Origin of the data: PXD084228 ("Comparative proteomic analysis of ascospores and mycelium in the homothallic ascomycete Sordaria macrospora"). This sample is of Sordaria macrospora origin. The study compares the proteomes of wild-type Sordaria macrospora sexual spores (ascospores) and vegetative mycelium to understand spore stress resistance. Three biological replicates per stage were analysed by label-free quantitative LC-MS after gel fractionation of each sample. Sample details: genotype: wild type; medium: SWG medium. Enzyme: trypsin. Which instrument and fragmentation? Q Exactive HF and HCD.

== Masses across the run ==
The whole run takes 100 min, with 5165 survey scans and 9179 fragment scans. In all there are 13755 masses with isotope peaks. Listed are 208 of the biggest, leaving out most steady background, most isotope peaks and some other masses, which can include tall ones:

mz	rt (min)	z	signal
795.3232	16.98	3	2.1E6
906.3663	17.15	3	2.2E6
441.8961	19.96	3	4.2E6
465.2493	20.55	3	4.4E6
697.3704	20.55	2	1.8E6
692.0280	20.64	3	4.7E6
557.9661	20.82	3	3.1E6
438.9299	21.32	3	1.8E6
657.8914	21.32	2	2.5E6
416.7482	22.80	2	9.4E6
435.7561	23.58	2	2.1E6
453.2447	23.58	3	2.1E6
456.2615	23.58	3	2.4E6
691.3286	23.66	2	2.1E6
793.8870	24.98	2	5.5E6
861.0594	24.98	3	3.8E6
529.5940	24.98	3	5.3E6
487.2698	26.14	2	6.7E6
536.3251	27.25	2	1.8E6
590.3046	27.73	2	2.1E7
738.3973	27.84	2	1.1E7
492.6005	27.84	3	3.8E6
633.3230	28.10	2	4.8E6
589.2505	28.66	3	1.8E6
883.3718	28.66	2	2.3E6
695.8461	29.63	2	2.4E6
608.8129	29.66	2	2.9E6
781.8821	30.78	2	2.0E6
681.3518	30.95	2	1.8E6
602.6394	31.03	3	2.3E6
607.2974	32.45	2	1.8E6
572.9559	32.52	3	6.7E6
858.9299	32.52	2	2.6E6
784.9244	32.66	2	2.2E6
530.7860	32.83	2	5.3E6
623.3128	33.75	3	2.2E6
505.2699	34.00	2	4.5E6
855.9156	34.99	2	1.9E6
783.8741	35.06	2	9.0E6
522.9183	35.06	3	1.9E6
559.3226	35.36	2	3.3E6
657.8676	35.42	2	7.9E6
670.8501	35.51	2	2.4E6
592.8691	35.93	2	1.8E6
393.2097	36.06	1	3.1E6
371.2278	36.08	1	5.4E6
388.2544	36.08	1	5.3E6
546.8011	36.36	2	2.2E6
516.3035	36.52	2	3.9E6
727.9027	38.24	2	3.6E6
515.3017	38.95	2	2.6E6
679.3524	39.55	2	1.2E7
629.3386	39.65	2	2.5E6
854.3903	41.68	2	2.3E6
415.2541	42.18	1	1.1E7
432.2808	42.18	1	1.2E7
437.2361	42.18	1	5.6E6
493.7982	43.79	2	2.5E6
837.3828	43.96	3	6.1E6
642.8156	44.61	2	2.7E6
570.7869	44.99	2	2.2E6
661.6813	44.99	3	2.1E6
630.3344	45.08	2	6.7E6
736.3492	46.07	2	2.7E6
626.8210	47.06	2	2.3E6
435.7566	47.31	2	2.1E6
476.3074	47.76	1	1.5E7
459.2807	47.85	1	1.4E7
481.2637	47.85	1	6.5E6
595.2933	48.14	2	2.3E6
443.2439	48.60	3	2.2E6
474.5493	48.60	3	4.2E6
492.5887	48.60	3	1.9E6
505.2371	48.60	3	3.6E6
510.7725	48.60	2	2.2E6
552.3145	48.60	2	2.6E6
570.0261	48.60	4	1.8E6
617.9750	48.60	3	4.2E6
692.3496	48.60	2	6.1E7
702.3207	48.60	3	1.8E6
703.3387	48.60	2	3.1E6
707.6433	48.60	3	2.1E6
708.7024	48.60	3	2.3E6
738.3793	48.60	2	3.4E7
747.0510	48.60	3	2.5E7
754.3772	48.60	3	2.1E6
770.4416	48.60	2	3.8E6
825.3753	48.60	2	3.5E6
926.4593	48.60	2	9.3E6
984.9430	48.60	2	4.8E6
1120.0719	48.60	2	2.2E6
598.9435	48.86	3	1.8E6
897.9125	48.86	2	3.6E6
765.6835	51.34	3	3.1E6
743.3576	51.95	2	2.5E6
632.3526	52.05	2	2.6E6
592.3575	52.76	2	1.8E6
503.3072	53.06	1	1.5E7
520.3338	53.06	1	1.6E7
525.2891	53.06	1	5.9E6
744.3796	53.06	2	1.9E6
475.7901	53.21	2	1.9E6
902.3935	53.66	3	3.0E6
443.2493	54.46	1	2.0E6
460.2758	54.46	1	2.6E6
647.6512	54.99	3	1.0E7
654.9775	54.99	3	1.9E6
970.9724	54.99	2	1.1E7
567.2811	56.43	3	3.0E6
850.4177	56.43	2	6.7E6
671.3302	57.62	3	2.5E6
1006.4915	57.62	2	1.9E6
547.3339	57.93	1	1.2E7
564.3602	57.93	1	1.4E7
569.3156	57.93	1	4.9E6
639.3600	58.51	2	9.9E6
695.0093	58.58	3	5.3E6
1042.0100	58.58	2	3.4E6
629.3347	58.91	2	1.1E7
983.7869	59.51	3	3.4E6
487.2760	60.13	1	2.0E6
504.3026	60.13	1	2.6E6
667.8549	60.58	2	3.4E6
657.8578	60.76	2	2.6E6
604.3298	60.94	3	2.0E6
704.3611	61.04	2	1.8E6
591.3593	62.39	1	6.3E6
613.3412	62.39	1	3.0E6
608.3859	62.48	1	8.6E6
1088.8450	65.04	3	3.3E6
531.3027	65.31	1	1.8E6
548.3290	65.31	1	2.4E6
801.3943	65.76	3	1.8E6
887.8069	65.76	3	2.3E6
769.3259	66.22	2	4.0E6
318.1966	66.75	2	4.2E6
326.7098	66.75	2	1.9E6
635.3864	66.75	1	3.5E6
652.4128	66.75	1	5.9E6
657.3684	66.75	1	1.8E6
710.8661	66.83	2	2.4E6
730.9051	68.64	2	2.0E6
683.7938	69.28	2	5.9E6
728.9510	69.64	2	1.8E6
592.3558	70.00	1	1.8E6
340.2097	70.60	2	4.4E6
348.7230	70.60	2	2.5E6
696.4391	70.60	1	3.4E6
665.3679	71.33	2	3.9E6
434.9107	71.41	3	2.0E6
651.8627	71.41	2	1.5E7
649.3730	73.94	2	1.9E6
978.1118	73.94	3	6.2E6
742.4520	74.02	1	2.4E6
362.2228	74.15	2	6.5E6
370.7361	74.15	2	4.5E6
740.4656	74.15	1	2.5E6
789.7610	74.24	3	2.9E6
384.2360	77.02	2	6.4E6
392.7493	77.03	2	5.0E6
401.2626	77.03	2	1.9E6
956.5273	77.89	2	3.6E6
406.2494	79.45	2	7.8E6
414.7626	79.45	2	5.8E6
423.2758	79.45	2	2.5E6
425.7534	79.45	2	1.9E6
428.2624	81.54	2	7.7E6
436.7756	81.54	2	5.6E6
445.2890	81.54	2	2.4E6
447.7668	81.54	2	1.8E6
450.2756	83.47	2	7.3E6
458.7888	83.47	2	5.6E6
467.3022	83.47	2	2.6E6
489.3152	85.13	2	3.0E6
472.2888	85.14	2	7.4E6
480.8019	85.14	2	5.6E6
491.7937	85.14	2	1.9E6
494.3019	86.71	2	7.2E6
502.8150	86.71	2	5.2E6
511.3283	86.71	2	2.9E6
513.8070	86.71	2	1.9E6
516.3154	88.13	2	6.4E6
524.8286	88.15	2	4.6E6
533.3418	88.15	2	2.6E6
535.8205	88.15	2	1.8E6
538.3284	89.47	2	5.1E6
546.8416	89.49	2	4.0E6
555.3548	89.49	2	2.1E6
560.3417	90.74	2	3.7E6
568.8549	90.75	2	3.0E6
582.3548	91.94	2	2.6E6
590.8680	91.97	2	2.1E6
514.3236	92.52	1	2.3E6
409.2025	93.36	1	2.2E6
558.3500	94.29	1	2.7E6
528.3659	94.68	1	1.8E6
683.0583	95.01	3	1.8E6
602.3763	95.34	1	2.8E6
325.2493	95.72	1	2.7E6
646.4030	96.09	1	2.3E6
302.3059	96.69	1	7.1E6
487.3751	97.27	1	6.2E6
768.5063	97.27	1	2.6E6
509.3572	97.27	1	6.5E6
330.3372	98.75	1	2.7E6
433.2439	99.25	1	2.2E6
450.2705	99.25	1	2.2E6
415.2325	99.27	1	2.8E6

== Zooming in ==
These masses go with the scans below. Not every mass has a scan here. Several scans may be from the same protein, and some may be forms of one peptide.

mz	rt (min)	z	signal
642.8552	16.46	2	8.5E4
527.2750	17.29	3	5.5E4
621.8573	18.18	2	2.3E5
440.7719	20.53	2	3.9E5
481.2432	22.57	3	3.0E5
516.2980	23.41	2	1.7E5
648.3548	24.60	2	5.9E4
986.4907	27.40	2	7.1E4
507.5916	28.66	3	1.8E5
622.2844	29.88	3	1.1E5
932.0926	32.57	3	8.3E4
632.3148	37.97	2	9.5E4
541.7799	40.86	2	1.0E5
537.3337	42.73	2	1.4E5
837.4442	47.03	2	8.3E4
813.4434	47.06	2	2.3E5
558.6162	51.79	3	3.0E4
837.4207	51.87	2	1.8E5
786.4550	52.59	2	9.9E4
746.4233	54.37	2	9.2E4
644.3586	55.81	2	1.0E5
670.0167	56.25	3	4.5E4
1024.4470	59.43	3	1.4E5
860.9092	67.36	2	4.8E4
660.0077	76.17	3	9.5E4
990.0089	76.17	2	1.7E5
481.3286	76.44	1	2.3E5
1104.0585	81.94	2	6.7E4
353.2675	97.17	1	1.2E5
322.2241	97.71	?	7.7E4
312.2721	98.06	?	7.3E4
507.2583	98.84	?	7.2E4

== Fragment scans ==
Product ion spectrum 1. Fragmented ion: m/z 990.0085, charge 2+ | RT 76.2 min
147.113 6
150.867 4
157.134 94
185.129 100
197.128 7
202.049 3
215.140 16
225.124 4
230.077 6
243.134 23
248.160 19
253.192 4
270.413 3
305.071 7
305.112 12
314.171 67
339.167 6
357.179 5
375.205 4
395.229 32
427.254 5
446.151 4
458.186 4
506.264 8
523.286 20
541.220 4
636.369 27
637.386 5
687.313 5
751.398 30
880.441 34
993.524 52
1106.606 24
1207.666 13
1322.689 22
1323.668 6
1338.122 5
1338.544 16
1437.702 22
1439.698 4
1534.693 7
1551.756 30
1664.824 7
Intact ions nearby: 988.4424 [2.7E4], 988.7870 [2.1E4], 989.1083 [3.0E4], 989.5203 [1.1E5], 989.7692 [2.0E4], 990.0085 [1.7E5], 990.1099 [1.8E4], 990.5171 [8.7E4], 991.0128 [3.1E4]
Call: ALELNDDTLLEDLQFTK picked at isotope +1
Match confidence: 0.99
Assigned peaks: y1 147.113, a2 157.134, b2 185.129, internal-TL-H2O 197.128, internal-TL 215.140, internal-LE-H2O 225.124, internal-ND 230.077, internal-LE 243.134, y2 248.160, b3 314.171, internal-ELN-H2O 339.167, internal-ELN 357.179, y3 395.229, b4 427.254, internal-NDDT 446.151, internal-LNDD 458.186, y4-NH3 506.264, y4 523.286, y5 636.369, y6 751.398, y7 880.441, y8 993.524, y9 1106.606, y10 1207.666, y11 1322.689, y12 1437.702, y13 1551.756, y14 1664.824

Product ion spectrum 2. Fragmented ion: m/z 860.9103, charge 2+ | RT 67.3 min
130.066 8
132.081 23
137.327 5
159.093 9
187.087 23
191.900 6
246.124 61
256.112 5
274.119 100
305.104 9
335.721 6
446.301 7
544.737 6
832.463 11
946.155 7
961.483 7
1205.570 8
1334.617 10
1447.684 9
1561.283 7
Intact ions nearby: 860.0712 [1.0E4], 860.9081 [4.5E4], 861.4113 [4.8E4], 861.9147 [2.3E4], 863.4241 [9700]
Call: SWLEDEEAWETVVK
Match confidence: 0.90
Assigned peaks: immonium W 159.093, a2 246.124, b2-H2O 256.112, b2 274.119, y4 446.301, y7 832.463, y8 961.483, y10 1205.570, y11 1334.617, y12 1447.684

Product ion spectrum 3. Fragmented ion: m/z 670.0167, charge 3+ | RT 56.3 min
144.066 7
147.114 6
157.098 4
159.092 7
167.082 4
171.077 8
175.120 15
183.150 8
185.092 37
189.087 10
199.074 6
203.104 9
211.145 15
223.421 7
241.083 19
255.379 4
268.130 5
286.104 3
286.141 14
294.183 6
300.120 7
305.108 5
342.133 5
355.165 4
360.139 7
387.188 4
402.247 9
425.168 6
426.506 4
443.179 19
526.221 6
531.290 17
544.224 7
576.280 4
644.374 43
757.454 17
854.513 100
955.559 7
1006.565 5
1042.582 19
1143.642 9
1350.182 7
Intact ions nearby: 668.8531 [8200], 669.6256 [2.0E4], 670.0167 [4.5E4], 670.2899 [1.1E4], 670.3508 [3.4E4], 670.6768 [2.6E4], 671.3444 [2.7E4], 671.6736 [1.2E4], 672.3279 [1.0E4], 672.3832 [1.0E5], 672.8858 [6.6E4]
Call: [+42.0106]-TDTTTTTTTSTPLLEQVR
Match confidence: 0.90
Assigned peaks: b1 144.066, internal-TS-H2O 171.077, y1 175.120, internal-PL-CO 183.150, internal-TT-H2O 185.092, internal-TS 189.087, internal-TT 203.104, internal-PL 211.145, b2-H2O 241.083, internal-STP-H2O 268.130, internal-STP 286.141, b3-H2O 342.133, b3 360.139, internal-TSTP 387.188, y3 402.247, b4-H2O 443.179, y4 531.290, b5-H2O 544.224, y5 644.374, y6 757.454, y7 854.513, y8 955.559, y9 1042.582, y10 1143.642

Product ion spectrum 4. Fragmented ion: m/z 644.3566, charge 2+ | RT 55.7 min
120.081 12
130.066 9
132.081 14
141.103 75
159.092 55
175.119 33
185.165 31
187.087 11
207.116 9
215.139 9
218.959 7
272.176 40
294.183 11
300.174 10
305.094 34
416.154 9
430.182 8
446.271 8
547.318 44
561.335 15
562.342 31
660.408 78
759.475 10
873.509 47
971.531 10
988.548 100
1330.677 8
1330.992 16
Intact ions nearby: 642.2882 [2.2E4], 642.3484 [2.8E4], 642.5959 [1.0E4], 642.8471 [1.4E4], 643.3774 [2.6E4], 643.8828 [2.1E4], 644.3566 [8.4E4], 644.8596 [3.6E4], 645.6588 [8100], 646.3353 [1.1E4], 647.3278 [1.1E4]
Call: IWDNVITLASR
Match confidence: 0.99
Assigned peaks: immonium W 159.092, y1 175.119, internal-IT 215.139, a2 272.176, b2 300.174, y4 446.271, y5 547.318, y6 660.408, y7 759.475, y8 873.509, y9-NH3 971.531, y9 988.548

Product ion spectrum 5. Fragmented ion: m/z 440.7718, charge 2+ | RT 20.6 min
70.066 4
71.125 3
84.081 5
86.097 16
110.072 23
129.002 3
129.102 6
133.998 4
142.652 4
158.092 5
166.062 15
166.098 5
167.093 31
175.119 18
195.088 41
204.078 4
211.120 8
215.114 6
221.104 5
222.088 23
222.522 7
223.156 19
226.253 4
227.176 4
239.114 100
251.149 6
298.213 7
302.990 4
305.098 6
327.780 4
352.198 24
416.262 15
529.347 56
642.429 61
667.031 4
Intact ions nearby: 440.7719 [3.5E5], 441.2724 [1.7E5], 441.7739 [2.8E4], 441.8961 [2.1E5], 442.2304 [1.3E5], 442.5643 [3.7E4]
Call: THILALGR
Match confidence: 0.99
Assigned peaks: immonium L/I 86.097, immonium H 110.072, y1-NH3 158.092, y1 175.119, a2 211.120, y2-NH3 215.114, b2-H2O 221.104, internal-HI-CO 223.156, internal-IL 227.176, b2 239.114, internal-HI 251.149, internal-ILA 298.213, b3 352.198, y4 416.262, y5 529.347, y6 642.429

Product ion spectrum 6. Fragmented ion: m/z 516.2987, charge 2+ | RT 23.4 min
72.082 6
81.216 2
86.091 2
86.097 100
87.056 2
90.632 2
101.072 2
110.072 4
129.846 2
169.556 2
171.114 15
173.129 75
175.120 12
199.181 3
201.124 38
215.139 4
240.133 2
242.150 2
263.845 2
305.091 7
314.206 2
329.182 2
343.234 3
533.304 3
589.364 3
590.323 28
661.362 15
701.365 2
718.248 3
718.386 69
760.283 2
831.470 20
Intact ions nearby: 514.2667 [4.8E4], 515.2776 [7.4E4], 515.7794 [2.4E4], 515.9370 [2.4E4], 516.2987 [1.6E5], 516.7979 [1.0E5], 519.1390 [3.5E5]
Call: SLIGAGGSTIR
Match confidence: 0.99
Assigned peaks: immonium L/I 86.097, internal-IG 171.114, a2 173.129, y1 175.120, b2 201.124, internal-TI 215.139, internal-IGA 242.150, b3 314.206, y5 533.304, y6 590.323, y7 661.362, y8-NH3 701.365, y8 718.386, y9 831.470

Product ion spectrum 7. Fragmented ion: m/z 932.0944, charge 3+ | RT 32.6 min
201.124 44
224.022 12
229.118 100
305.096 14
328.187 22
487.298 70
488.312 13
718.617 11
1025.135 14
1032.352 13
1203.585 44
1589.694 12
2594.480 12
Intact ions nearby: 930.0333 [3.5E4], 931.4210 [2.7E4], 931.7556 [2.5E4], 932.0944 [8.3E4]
Call: VEVLDDEDESC[+57.0215]IANPSQSTTDPSKR picked at isotope +2
Match confidence: 0.55
Assigned peaks: a2 201.124, b2 229.118, b3 328.187, y4 487.298, y11 1203.585

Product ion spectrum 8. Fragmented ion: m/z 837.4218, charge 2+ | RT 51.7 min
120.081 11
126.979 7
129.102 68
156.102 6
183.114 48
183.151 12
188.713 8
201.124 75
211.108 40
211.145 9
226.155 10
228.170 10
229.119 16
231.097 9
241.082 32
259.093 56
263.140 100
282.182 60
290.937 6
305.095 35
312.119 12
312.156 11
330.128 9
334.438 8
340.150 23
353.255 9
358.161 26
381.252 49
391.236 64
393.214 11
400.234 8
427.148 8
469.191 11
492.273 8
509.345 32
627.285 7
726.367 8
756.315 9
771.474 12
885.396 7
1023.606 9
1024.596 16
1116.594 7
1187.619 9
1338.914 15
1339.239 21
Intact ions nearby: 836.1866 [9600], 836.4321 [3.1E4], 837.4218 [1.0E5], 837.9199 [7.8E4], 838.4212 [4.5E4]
Call: EVEEADTEPLAVKPF
Match confidence: 0.99
Assigned peaks: immonium F 120.081, a2 201.124, b2-H2O 211.108, b2 229.119, y2 263.140, internal-PLA 282.182, internal-EEA-H2O 312.119, internal-EEA 330.128, b3-H2O 340.150, b3 358.161, internal-PLAV 381.252, y3 391.236, b4-H2O 469.191, y9-H2O(2+) 492.273, internal-PLAVK 509.345, b7-H2O 756.315, y7 771.474, y10 1116.594, y11 1187.619

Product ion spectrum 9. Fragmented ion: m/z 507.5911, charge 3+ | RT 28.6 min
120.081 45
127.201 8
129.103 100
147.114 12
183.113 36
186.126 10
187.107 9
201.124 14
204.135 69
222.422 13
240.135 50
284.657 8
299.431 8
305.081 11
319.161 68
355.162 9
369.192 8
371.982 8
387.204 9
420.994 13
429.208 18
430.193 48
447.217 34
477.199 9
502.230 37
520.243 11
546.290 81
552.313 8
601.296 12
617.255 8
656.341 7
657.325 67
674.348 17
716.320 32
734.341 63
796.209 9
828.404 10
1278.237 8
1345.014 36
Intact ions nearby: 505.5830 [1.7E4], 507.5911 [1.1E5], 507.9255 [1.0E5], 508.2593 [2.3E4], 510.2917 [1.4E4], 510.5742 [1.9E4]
Call: EKFDVDIQVQDGK
Match confidence: 0.99
Assigned peaks: immonium F 120.081, y1-H2O 129.103, y1 147.114, y2-H2O 186.126, y2-NH3 187.107, y2 204.135, b2-H2O 240.135, y3 319.161, b3-H2O 387.204, y4-H2O 429.208, y4-NH3 430.193, y4 447.217, internal-FDVD 477.199, b4-H2O 502.230, b4 520.243, y5 546.290, b5-H2O 601.296, y6-H2O 656.341, y6-NH3 657.325, y6 674.348, b6-H2O 716.320, b6 734.341

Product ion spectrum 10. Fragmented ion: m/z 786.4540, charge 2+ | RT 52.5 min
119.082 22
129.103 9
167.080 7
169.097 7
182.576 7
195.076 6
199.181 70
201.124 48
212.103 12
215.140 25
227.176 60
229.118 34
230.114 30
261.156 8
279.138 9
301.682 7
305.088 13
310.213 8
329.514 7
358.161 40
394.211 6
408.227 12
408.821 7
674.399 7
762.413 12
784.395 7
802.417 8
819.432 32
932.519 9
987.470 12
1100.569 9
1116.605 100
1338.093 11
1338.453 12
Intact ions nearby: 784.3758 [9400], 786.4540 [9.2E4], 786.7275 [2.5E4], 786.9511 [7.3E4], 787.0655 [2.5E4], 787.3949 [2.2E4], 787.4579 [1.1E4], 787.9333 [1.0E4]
Call: LITQPSLGPGSIFNK
Match confidence: 0.90
Assigned peaks: y1-H2O 129.103, a2 199.181, internal-SL 201.124, internal-GPG 212.103, internal-IT 215.140, b2 227.176, internal-TQ 230.114, y2 261.156, b3-H2O 310.213, y3 408.227, y7 762.413, y8-NH3 802.417, y8 819.432, y9 932.519, y11 1116.605

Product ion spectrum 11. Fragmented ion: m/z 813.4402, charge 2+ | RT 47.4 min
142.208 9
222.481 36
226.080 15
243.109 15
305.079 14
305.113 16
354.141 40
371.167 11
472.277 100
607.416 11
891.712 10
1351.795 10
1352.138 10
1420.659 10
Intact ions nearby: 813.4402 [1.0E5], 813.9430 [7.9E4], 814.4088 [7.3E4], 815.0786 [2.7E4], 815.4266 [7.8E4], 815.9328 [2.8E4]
Call: QNQITEVIEVPVEK
Match confidence: 0.60
Assigned peaks: b2-NH3 226.080, b2 243.109, b3-NH3 354.141, b3 371.167, y4 472.277

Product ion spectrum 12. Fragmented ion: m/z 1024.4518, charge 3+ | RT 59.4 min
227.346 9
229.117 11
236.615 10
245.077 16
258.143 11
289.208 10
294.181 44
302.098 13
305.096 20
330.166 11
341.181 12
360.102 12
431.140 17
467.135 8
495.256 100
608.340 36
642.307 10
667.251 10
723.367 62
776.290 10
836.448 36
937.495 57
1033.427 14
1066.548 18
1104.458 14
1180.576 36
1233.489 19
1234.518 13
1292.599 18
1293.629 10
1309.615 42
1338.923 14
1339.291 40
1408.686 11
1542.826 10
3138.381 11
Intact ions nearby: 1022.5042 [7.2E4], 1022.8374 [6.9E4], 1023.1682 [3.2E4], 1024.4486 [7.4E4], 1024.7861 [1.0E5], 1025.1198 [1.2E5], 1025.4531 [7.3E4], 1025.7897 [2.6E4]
Call: TGVTTAEEEDAEADDEVENETLDISNFK
Match confidence: 0.99
Assigned peaks: internal-EV 229.117, internal-ED 245.077, b3 258.143, y2 294.181, internal-ADD 302.098, internal-TLD 330.166, b4-H2O 341.181, internal-DDE 360.102, internal-EADD 431.140, y4 495.256, y5 608.340, b7-H2O 642.307, y6 723.367, y7 836.448, y8 937.495, b10 1033.427, y9 1066.548, b11 1104.458, y10 1180.576, b12 1233.489, y11-NH3 1292.599, y11 1309.615, y12 1408.686

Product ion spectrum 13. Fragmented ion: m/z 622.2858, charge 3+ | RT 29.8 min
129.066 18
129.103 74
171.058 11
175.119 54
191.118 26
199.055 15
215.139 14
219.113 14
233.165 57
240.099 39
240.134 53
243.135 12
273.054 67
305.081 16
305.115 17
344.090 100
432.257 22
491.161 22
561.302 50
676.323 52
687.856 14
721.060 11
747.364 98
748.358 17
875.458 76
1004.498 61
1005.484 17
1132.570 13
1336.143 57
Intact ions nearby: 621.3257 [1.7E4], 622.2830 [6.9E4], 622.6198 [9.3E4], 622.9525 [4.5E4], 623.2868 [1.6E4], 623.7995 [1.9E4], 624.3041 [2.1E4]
Call: C[+39.9949]EAFIEQEKADEKER
Match confidence: 0.75
Assigned peaks: y1 175.119, internal-AF-CO 191.118, internal-IE-CO 215.139, internal-AF 219.113, internal-IE 243.135, b2 273.054, b3 344.090, y3 432.257, b4 491.161, y4 561.302, y5 676.323, y11(2+) 687.856, y6 747.364, y7 875.458, y8 1004.498, y9 1132.570

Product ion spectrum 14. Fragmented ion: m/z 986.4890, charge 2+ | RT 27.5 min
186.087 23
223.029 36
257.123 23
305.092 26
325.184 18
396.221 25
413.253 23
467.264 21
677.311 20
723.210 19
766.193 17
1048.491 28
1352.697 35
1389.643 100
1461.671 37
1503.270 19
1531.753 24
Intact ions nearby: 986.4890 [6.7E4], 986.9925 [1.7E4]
Call: AALGGAAAGGGGLAASAATGDGAEK
Match confidence: 0.60
Assigned peaks: internal-GGA 186.087, internal-GGAA 257.123, y7 677.311, y12 1048.491, y17 1389.643, y19 1531.753

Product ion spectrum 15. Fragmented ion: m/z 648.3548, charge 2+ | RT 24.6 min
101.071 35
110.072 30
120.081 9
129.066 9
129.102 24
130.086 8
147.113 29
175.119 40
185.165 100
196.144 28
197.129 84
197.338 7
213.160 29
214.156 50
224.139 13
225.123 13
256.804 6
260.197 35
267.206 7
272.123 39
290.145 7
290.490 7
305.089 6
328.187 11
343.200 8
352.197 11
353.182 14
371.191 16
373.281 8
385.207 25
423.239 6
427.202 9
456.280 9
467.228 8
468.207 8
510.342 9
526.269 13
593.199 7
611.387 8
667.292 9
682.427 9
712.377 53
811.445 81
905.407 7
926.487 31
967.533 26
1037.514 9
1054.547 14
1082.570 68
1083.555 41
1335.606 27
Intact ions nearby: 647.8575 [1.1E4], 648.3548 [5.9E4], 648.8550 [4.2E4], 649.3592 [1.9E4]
Call: QLQDEATHILK
Match confidence: 0.99
Assigned peaks: a1 101.071, immonium H 110.072, y1-H2O 129.102, y1-NH3 130.086, y1 147.113, a2 214.156, b2-H2O 224.139, b2-NH3 225.123, y2 260.197, b3-H2O 352.197, b3-NH3 353.182, y3 373.281, b4-H2O 467.228, b4-NH3 468.207, y4 510.342, y5 611.387, b6-H2O 667.292, y6 682.427, b8-H2O 905.407, y8 926.487, y9-NH3 1037.514, y9 1054.547

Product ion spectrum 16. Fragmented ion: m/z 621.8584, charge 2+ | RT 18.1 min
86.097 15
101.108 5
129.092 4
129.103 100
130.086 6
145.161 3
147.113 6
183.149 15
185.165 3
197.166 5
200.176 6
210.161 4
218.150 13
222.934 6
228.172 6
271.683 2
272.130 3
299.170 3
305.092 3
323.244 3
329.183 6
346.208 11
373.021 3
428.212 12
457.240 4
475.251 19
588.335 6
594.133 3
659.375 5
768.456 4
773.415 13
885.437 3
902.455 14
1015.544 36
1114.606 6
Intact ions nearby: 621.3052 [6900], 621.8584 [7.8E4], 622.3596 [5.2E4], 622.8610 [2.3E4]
Call: KVIENAIEQAK
Match confidence: 0.99
Assigned peaks: immonium L/I 86.097, a1 101.108, y1-H2O 129.103, y1-NH3 130.086, y1 147.113, a2 200.176, b2-H2O 210.161, y2 218.150, b2 228.172, internal-NAI 299.170, b3-H2O 323.244, y3-NH3 329.183, y3 346.208, internal-IENA 428.212, y4-H2O 457.240, y4 475.251, y5 588.335, y6 659.375, b7 768.456, y7 773.415, y8-NH3 885.437, y8 902.455, y9 1015.544, y10 1114.606

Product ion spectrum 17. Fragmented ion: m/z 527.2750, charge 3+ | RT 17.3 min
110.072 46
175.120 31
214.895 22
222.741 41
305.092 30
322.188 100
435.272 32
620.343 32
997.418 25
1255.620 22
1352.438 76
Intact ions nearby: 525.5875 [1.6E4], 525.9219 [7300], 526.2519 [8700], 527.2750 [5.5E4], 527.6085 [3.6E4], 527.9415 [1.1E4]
Call: ALHHSVSNNGQIFR
Match confidence: 0.90
Assigned peaks: immonium H 110.072, y1 175.120, b3 322.188, y3 435.272, y5 620.343

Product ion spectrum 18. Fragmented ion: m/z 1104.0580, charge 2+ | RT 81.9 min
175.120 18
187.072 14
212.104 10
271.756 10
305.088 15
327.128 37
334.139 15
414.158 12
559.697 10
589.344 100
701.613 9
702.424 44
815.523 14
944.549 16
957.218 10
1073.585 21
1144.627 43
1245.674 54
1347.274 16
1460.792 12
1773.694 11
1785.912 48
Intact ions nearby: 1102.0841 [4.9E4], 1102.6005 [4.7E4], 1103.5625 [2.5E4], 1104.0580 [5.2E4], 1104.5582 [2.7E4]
Call: DAFSPNDTLTAEEILPFAVR picked at isotope +1
Match confidence: 0.99
Assigned peaks: y1 175.120, b2 187.072, internal-PND 327.128, b3 334.139, internal-SPND 414.158, y5 589.344, y6 702.424, y7 815.523, y8 944.549, y9 1073.585, y10 1144.627, y11 1245.674, y16 1785.912

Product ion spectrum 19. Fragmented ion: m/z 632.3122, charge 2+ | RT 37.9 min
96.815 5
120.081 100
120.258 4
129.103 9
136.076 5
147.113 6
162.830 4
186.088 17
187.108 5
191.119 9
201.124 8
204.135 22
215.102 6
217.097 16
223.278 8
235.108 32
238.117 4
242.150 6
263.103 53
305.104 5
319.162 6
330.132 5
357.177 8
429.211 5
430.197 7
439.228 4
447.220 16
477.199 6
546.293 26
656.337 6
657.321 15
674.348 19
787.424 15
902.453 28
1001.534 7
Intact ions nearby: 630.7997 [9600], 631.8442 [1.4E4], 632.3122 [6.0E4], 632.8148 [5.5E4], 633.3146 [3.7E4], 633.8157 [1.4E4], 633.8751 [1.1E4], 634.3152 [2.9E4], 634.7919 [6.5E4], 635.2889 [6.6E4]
Relative to scan 9, the neutral mass is about 257.14 Da lighter. Recurring here: that scan's y1, y2, y3, y4, y5 and y6. Shifted by that mass: scan 9's b4 to 263.103 (b2 here), b6 to 477.199 (b4 here).
Call: FDVDIQVQDGK
Match confidence: 0.99
Assigned peaks: immonium F 120.081, y1-H2O 129.103, y1 147.113, y2-NH3 187.108, y2 204.135, internal-DV 215.102, a2 235.108, internal-IQ 242.150, b2 263.103, y3 319.162, internal-DVD 330.132, internal-DIQ 357.177, y4-H2O 429.211, y4-NH3 430.197, y4 447.220, b4 477.199, y5 546.293, y6-H2O 656.337, y6-NH3 657.321, y6 674.348, y7 787.424, y8 902.453, y9 1001.534

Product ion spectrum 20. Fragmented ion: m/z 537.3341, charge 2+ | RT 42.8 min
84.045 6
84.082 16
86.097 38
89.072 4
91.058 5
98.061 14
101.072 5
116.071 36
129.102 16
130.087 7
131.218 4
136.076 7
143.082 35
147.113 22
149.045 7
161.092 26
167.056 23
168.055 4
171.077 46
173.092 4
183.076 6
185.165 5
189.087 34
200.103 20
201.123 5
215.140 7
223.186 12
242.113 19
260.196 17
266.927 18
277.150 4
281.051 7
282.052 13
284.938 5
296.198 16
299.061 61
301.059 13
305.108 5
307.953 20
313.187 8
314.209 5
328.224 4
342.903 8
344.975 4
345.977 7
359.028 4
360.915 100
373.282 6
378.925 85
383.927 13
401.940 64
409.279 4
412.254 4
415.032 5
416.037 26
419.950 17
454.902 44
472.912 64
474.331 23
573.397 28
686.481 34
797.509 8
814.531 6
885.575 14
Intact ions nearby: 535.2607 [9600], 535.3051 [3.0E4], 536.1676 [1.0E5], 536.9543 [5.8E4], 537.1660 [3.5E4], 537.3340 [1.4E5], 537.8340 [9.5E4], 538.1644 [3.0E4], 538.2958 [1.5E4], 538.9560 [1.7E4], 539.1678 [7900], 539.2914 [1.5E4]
Call: STAQLVTLLK
Match confidence: 0.99
Assigned peaks: immonium Q-NH3 84.045, immonium K-NH3 84.082, immonium L/I 86.097, immonium Q 101.072, y1-H2O 129.102, y1-NH3 130.087, y1 147.113, a2 161.092, b2-H2O 171.077, b2 189.087, b3-H2O 242.113, y2 260.196, internal-LVT-H2O 296.198, internal-AQL 313.187, internal-LVT 314.209, internal-TLL 328.224, y3 373.282, internal-AQLV 412.254, y4 474.331, y5 573.397, y6 686.481, y7-NH3 797.509, y7 814.531, y8 885.575

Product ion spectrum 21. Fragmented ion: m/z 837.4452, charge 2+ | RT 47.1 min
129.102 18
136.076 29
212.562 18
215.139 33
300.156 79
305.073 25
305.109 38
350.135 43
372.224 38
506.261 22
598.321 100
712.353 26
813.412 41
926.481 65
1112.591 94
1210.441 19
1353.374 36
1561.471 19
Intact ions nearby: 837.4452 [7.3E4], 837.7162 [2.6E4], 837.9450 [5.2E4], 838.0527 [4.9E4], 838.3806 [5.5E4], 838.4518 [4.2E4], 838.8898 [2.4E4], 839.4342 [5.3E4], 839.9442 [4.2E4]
Call: LGEYVSVLTNPEGPAK
Match confidence: 0.90
Assigned peaks: y1-H2O 129.102, immonium Y 136.076, internal-LT 215.139, b3 300.156, internal-GEY 350.135, y4 372.224, y6 598.321, y7 712.353, y8 813.412, y9 926.481, y11 1112.591

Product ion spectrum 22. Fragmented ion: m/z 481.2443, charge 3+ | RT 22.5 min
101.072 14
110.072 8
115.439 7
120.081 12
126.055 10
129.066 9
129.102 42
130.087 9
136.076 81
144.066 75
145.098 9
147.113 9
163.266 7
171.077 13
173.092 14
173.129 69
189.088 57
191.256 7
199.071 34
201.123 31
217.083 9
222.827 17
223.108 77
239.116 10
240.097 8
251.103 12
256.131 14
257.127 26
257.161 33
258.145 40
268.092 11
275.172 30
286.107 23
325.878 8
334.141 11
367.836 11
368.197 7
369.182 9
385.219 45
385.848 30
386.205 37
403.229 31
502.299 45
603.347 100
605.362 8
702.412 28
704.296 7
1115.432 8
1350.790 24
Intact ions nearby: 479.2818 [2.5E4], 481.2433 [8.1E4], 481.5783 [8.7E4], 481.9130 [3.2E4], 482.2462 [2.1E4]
Call: DTSYTATVTVQQK
Match confidence: 0.99
Assigned peaks: immonium Q 101.072, y1-H2O 129.102, y1-NH3 130.087, immonium Y 136.076, internal-TA-CO 145.098, y1 147.113, internal-TA 173.092, internal-TV-CO 173.129, a2 189.088, b2-H2O 199.071, internal-TV 201.123, b2 217.083, internal-SY-CO 223.108, internal-SY 251.103, internal-QQ 257.127, y2-H2O 257.161, y2-NH3 258.145, y2 275.172, b3-H2O 286.107, y3-H2O 385.219, y3-NH3 386.205, y3 403.229, y4 502.299, y5 603.347, y6 702.412

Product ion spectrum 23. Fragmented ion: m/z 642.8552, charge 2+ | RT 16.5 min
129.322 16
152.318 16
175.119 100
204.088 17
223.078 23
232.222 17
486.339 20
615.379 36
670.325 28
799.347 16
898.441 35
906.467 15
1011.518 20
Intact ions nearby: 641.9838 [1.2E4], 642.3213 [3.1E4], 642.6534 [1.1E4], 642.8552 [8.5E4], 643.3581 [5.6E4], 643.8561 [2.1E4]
Call: RQQAADEVIVR
Match confidence: 0.99
Assigned peaks: y1 175.119, y4 486.339, y5 615.379, b6 670.325, b8 898.441, b9 1011.518

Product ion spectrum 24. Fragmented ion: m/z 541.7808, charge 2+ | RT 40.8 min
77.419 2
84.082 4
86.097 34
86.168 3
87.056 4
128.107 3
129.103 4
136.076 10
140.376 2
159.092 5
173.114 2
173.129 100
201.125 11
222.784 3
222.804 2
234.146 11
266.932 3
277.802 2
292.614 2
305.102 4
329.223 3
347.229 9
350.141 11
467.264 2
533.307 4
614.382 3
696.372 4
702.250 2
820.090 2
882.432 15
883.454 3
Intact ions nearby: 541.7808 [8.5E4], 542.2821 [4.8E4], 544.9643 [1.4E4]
Call: SLGEYWLSK
Match confidence: 0.99
Assigned peaks: immonium K-NH3 84.082, immonium L/I 86.097, y1-H2O 129.103, immonium Y 136.076, immonium W 159.092, a2 173.129, b2 201.125, y2 234.146, y3-H2O 329.223, y3 347.229, y4 533.307, y5 696.372, y7 882.432

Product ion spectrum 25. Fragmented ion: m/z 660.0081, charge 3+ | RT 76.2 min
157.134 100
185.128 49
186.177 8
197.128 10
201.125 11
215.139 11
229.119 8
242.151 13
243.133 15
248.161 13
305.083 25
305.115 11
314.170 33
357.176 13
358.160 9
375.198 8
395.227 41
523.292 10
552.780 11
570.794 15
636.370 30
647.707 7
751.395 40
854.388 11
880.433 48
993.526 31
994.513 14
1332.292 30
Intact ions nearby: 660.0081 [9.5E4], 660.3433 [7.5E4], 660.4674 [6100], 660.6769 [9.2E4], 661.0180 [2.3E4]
Call: ALELNDDTLLEDLQFTK
Match confidence: 0.99
Assigned peaks: a2 157.134, b2 185.128, internal-TL-H2O 197.128, internal-DL-CO 201.125, internal-TL 215.139, internal-DL 229.119, internal-LQ 242.151, internal-LE 243.133, y2 248.161, b3 314.170, internal-ELN 357.176, internal-LED 358.160, y3 395.227, y4 523.292, y5 636.370, y6 751.395, b8-H2O 854.388, y7 880.433, y8 993.526

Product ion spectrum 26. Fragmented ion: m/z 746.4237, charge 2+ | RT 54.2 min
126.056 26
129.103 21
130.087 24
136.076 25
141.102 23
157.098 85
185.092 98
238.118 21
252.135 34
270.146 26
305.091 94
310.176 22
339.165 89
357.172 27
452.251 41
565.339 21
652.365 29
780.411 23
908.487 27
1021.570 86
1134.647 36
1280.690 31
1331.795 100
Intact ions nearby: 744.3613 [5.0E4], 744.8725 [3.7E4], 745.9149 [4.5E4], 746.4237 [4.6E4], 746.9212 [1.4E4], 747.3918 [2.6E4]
Call: SPATLLQQSLAAYK picked at isotope +1
Match confidence: 0.99
Assigned peaks: y1-H2O 129.103, y1-NH3 130.087, immonium Y 136.076, a2 157.098, b2 185.092, b3-H2O 238.118, internal-PAT-H2O 252.135, internal-PAT 270.146, y2 310.176, b4-H2O 339.165, b4 357.172, y4 452.251, y5 565.339, y6 652.365, y7 780.411, y8 908.487, y9 1021.570, y10 1134.647

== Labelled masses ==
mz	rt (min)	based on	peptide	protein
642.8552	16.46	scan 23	RQQAADEVIVR	K Homology domain-containing protein (A0A8S9A2Y0)
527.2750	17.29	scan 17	ALHHSVSNNGQIFR	K Homology domain-containing protein (A0A8S9A2Y0)
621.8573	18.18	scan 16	KVIENAIEQAK	K Homology domain-containing protein (A0A8S9A2Y0)
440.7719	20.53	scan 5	THILALGR	K Homology domain-containing protein (A0A8S9A2Y0)
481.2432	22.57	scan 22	DTSYTATVTVQQK	K Homology domain-containing protein (A0A8S9A2Y0)
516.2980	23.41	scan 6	SLIGAGGSTIR	K Homology domain-containing protein (A0A8S9A2Y0)
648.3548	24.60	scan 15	QLQDEATHILK	K Homology domain-containing protein (A0A8S9A2Y0)
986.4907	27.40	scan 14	AALGGAAAGGGGLAASAATGDGAEK (uncertain)	TPR repeat-containing protein (A0A8S8ZLY3), if the peptide is right
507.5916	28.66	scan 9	EKFDVDIQVQDGK	K Homology domain-containing protein (A0A8S9A2Y0)
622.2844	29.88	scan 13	C[+39.9949]EAFIEQEKADEKER (uncertain)	K Homology domain-containing protein (A0A8S9A2Y0), if the peptide is right
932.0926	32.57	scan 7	VEVLDDEDESC[+57.0215]IANPSQSTTDPSKR picked at isotope +2 (uncertain)	TPR repeat-containing protein (A0A8S8ZLY3), if the peptide is right
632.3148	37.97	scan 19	FDVDIQVQDGK	K Homology domain-containing protein (A0A8S9A2Y0)
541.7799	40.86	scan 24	SLGEYWLSK	TPR repeat-containing protein (A0A8S8ZLY3)
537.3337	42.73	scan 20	STAQLVTLLK	TPR repeat-containing protein (A0A8S8ZLY3)
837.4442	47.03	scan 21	LGEYVSVLTNPEGPAK	TPR repeat-containing protein (A0A8S8ZLY3)
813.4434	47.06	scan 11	QNQITEVIEVPVEK (uncertain)	K Homology domain-containing protein (A0A8S9A2Y0), if the peptide is right
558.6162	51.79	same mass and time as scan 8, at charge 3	EVEEADTEPLAVKPF	TPR repeat-containing protein (A0A8S8ZLY3)
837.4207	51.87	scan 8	EVEEADTEPLAVKPF	TPR repeat-containing protein (A0A8S8ZLY3)
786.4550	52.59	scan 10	LITQPSLGPGSIFNK	TPR repeat-containing protein (A0A8S8ZLY3)
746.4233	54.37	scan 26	SPATLLQQSLAAYK picked at isotope +1	TPR repeat-containing protein (A0A8S8ZLY3)
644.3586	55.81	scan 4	IWDNVITLASR	TPR repeat-containing protein (A0A8S8ZLY3)
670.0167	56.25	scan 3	[+42.0106]-TDTTTTTTTSTPLLEQVR	TPR repeat-containing protein (A0A8S8ZLY3)
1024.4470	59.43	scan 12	TGVTTAEEEDAEADDEVENETLDISNFK	TPR repeat-containing protein (A0A8S8ZLY3)
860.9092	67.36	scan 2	SWLEDEEAWETVVK	TPR repeat-containing protein (A0A8S8ZLY3)
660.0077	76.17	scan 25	ALELNDDTLLEDLQFTK	TPR repeat-containing protein (A0A8S8ZLY3)
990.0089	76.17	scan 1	ALELNDDTLLEDLQFTK picked at isotope +1	TPR repeat-containing protein (A0A8S8ZLY3)
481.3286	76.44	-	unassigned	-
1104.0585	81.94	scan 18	DAFSPNDTLTAEEILPFAVR picked at isotope +1	TPR repeat-containing protein (A0A8S8ZLY3)
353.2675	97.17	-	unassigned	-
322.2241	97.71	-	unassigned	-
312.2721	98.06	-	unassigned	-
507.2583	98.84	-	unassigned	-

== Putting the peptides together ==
- Scans 1, 2, 3, 4, 8, 10, 12, 18, 20, 21, 24, 25 and 26: 12 peptides of TPR repeat-containing protein (SMACR_07281, A0A8S8ZLY3). These scans cover residues 2-35, 162-176, 289-305, 351-370, 557-584, 634-642, 736-750, 778-791, 803-813 and 944-967 of its 1018 residues. Scans 7 and 14 may belong here too.
- Scans 5, 6, 9, 15, 16, 17, 19, 22 and 23: 9 peptides of K Homology domain-containing protein (SMACR_06322, A0A8S9A2Y0). These scans cover residues 733-745, 760-778, 832-842, 864-876, 955-965, 1101-1114 and 1193-1203 of its 1285 residues. Scans 11 and 13 may belong here too.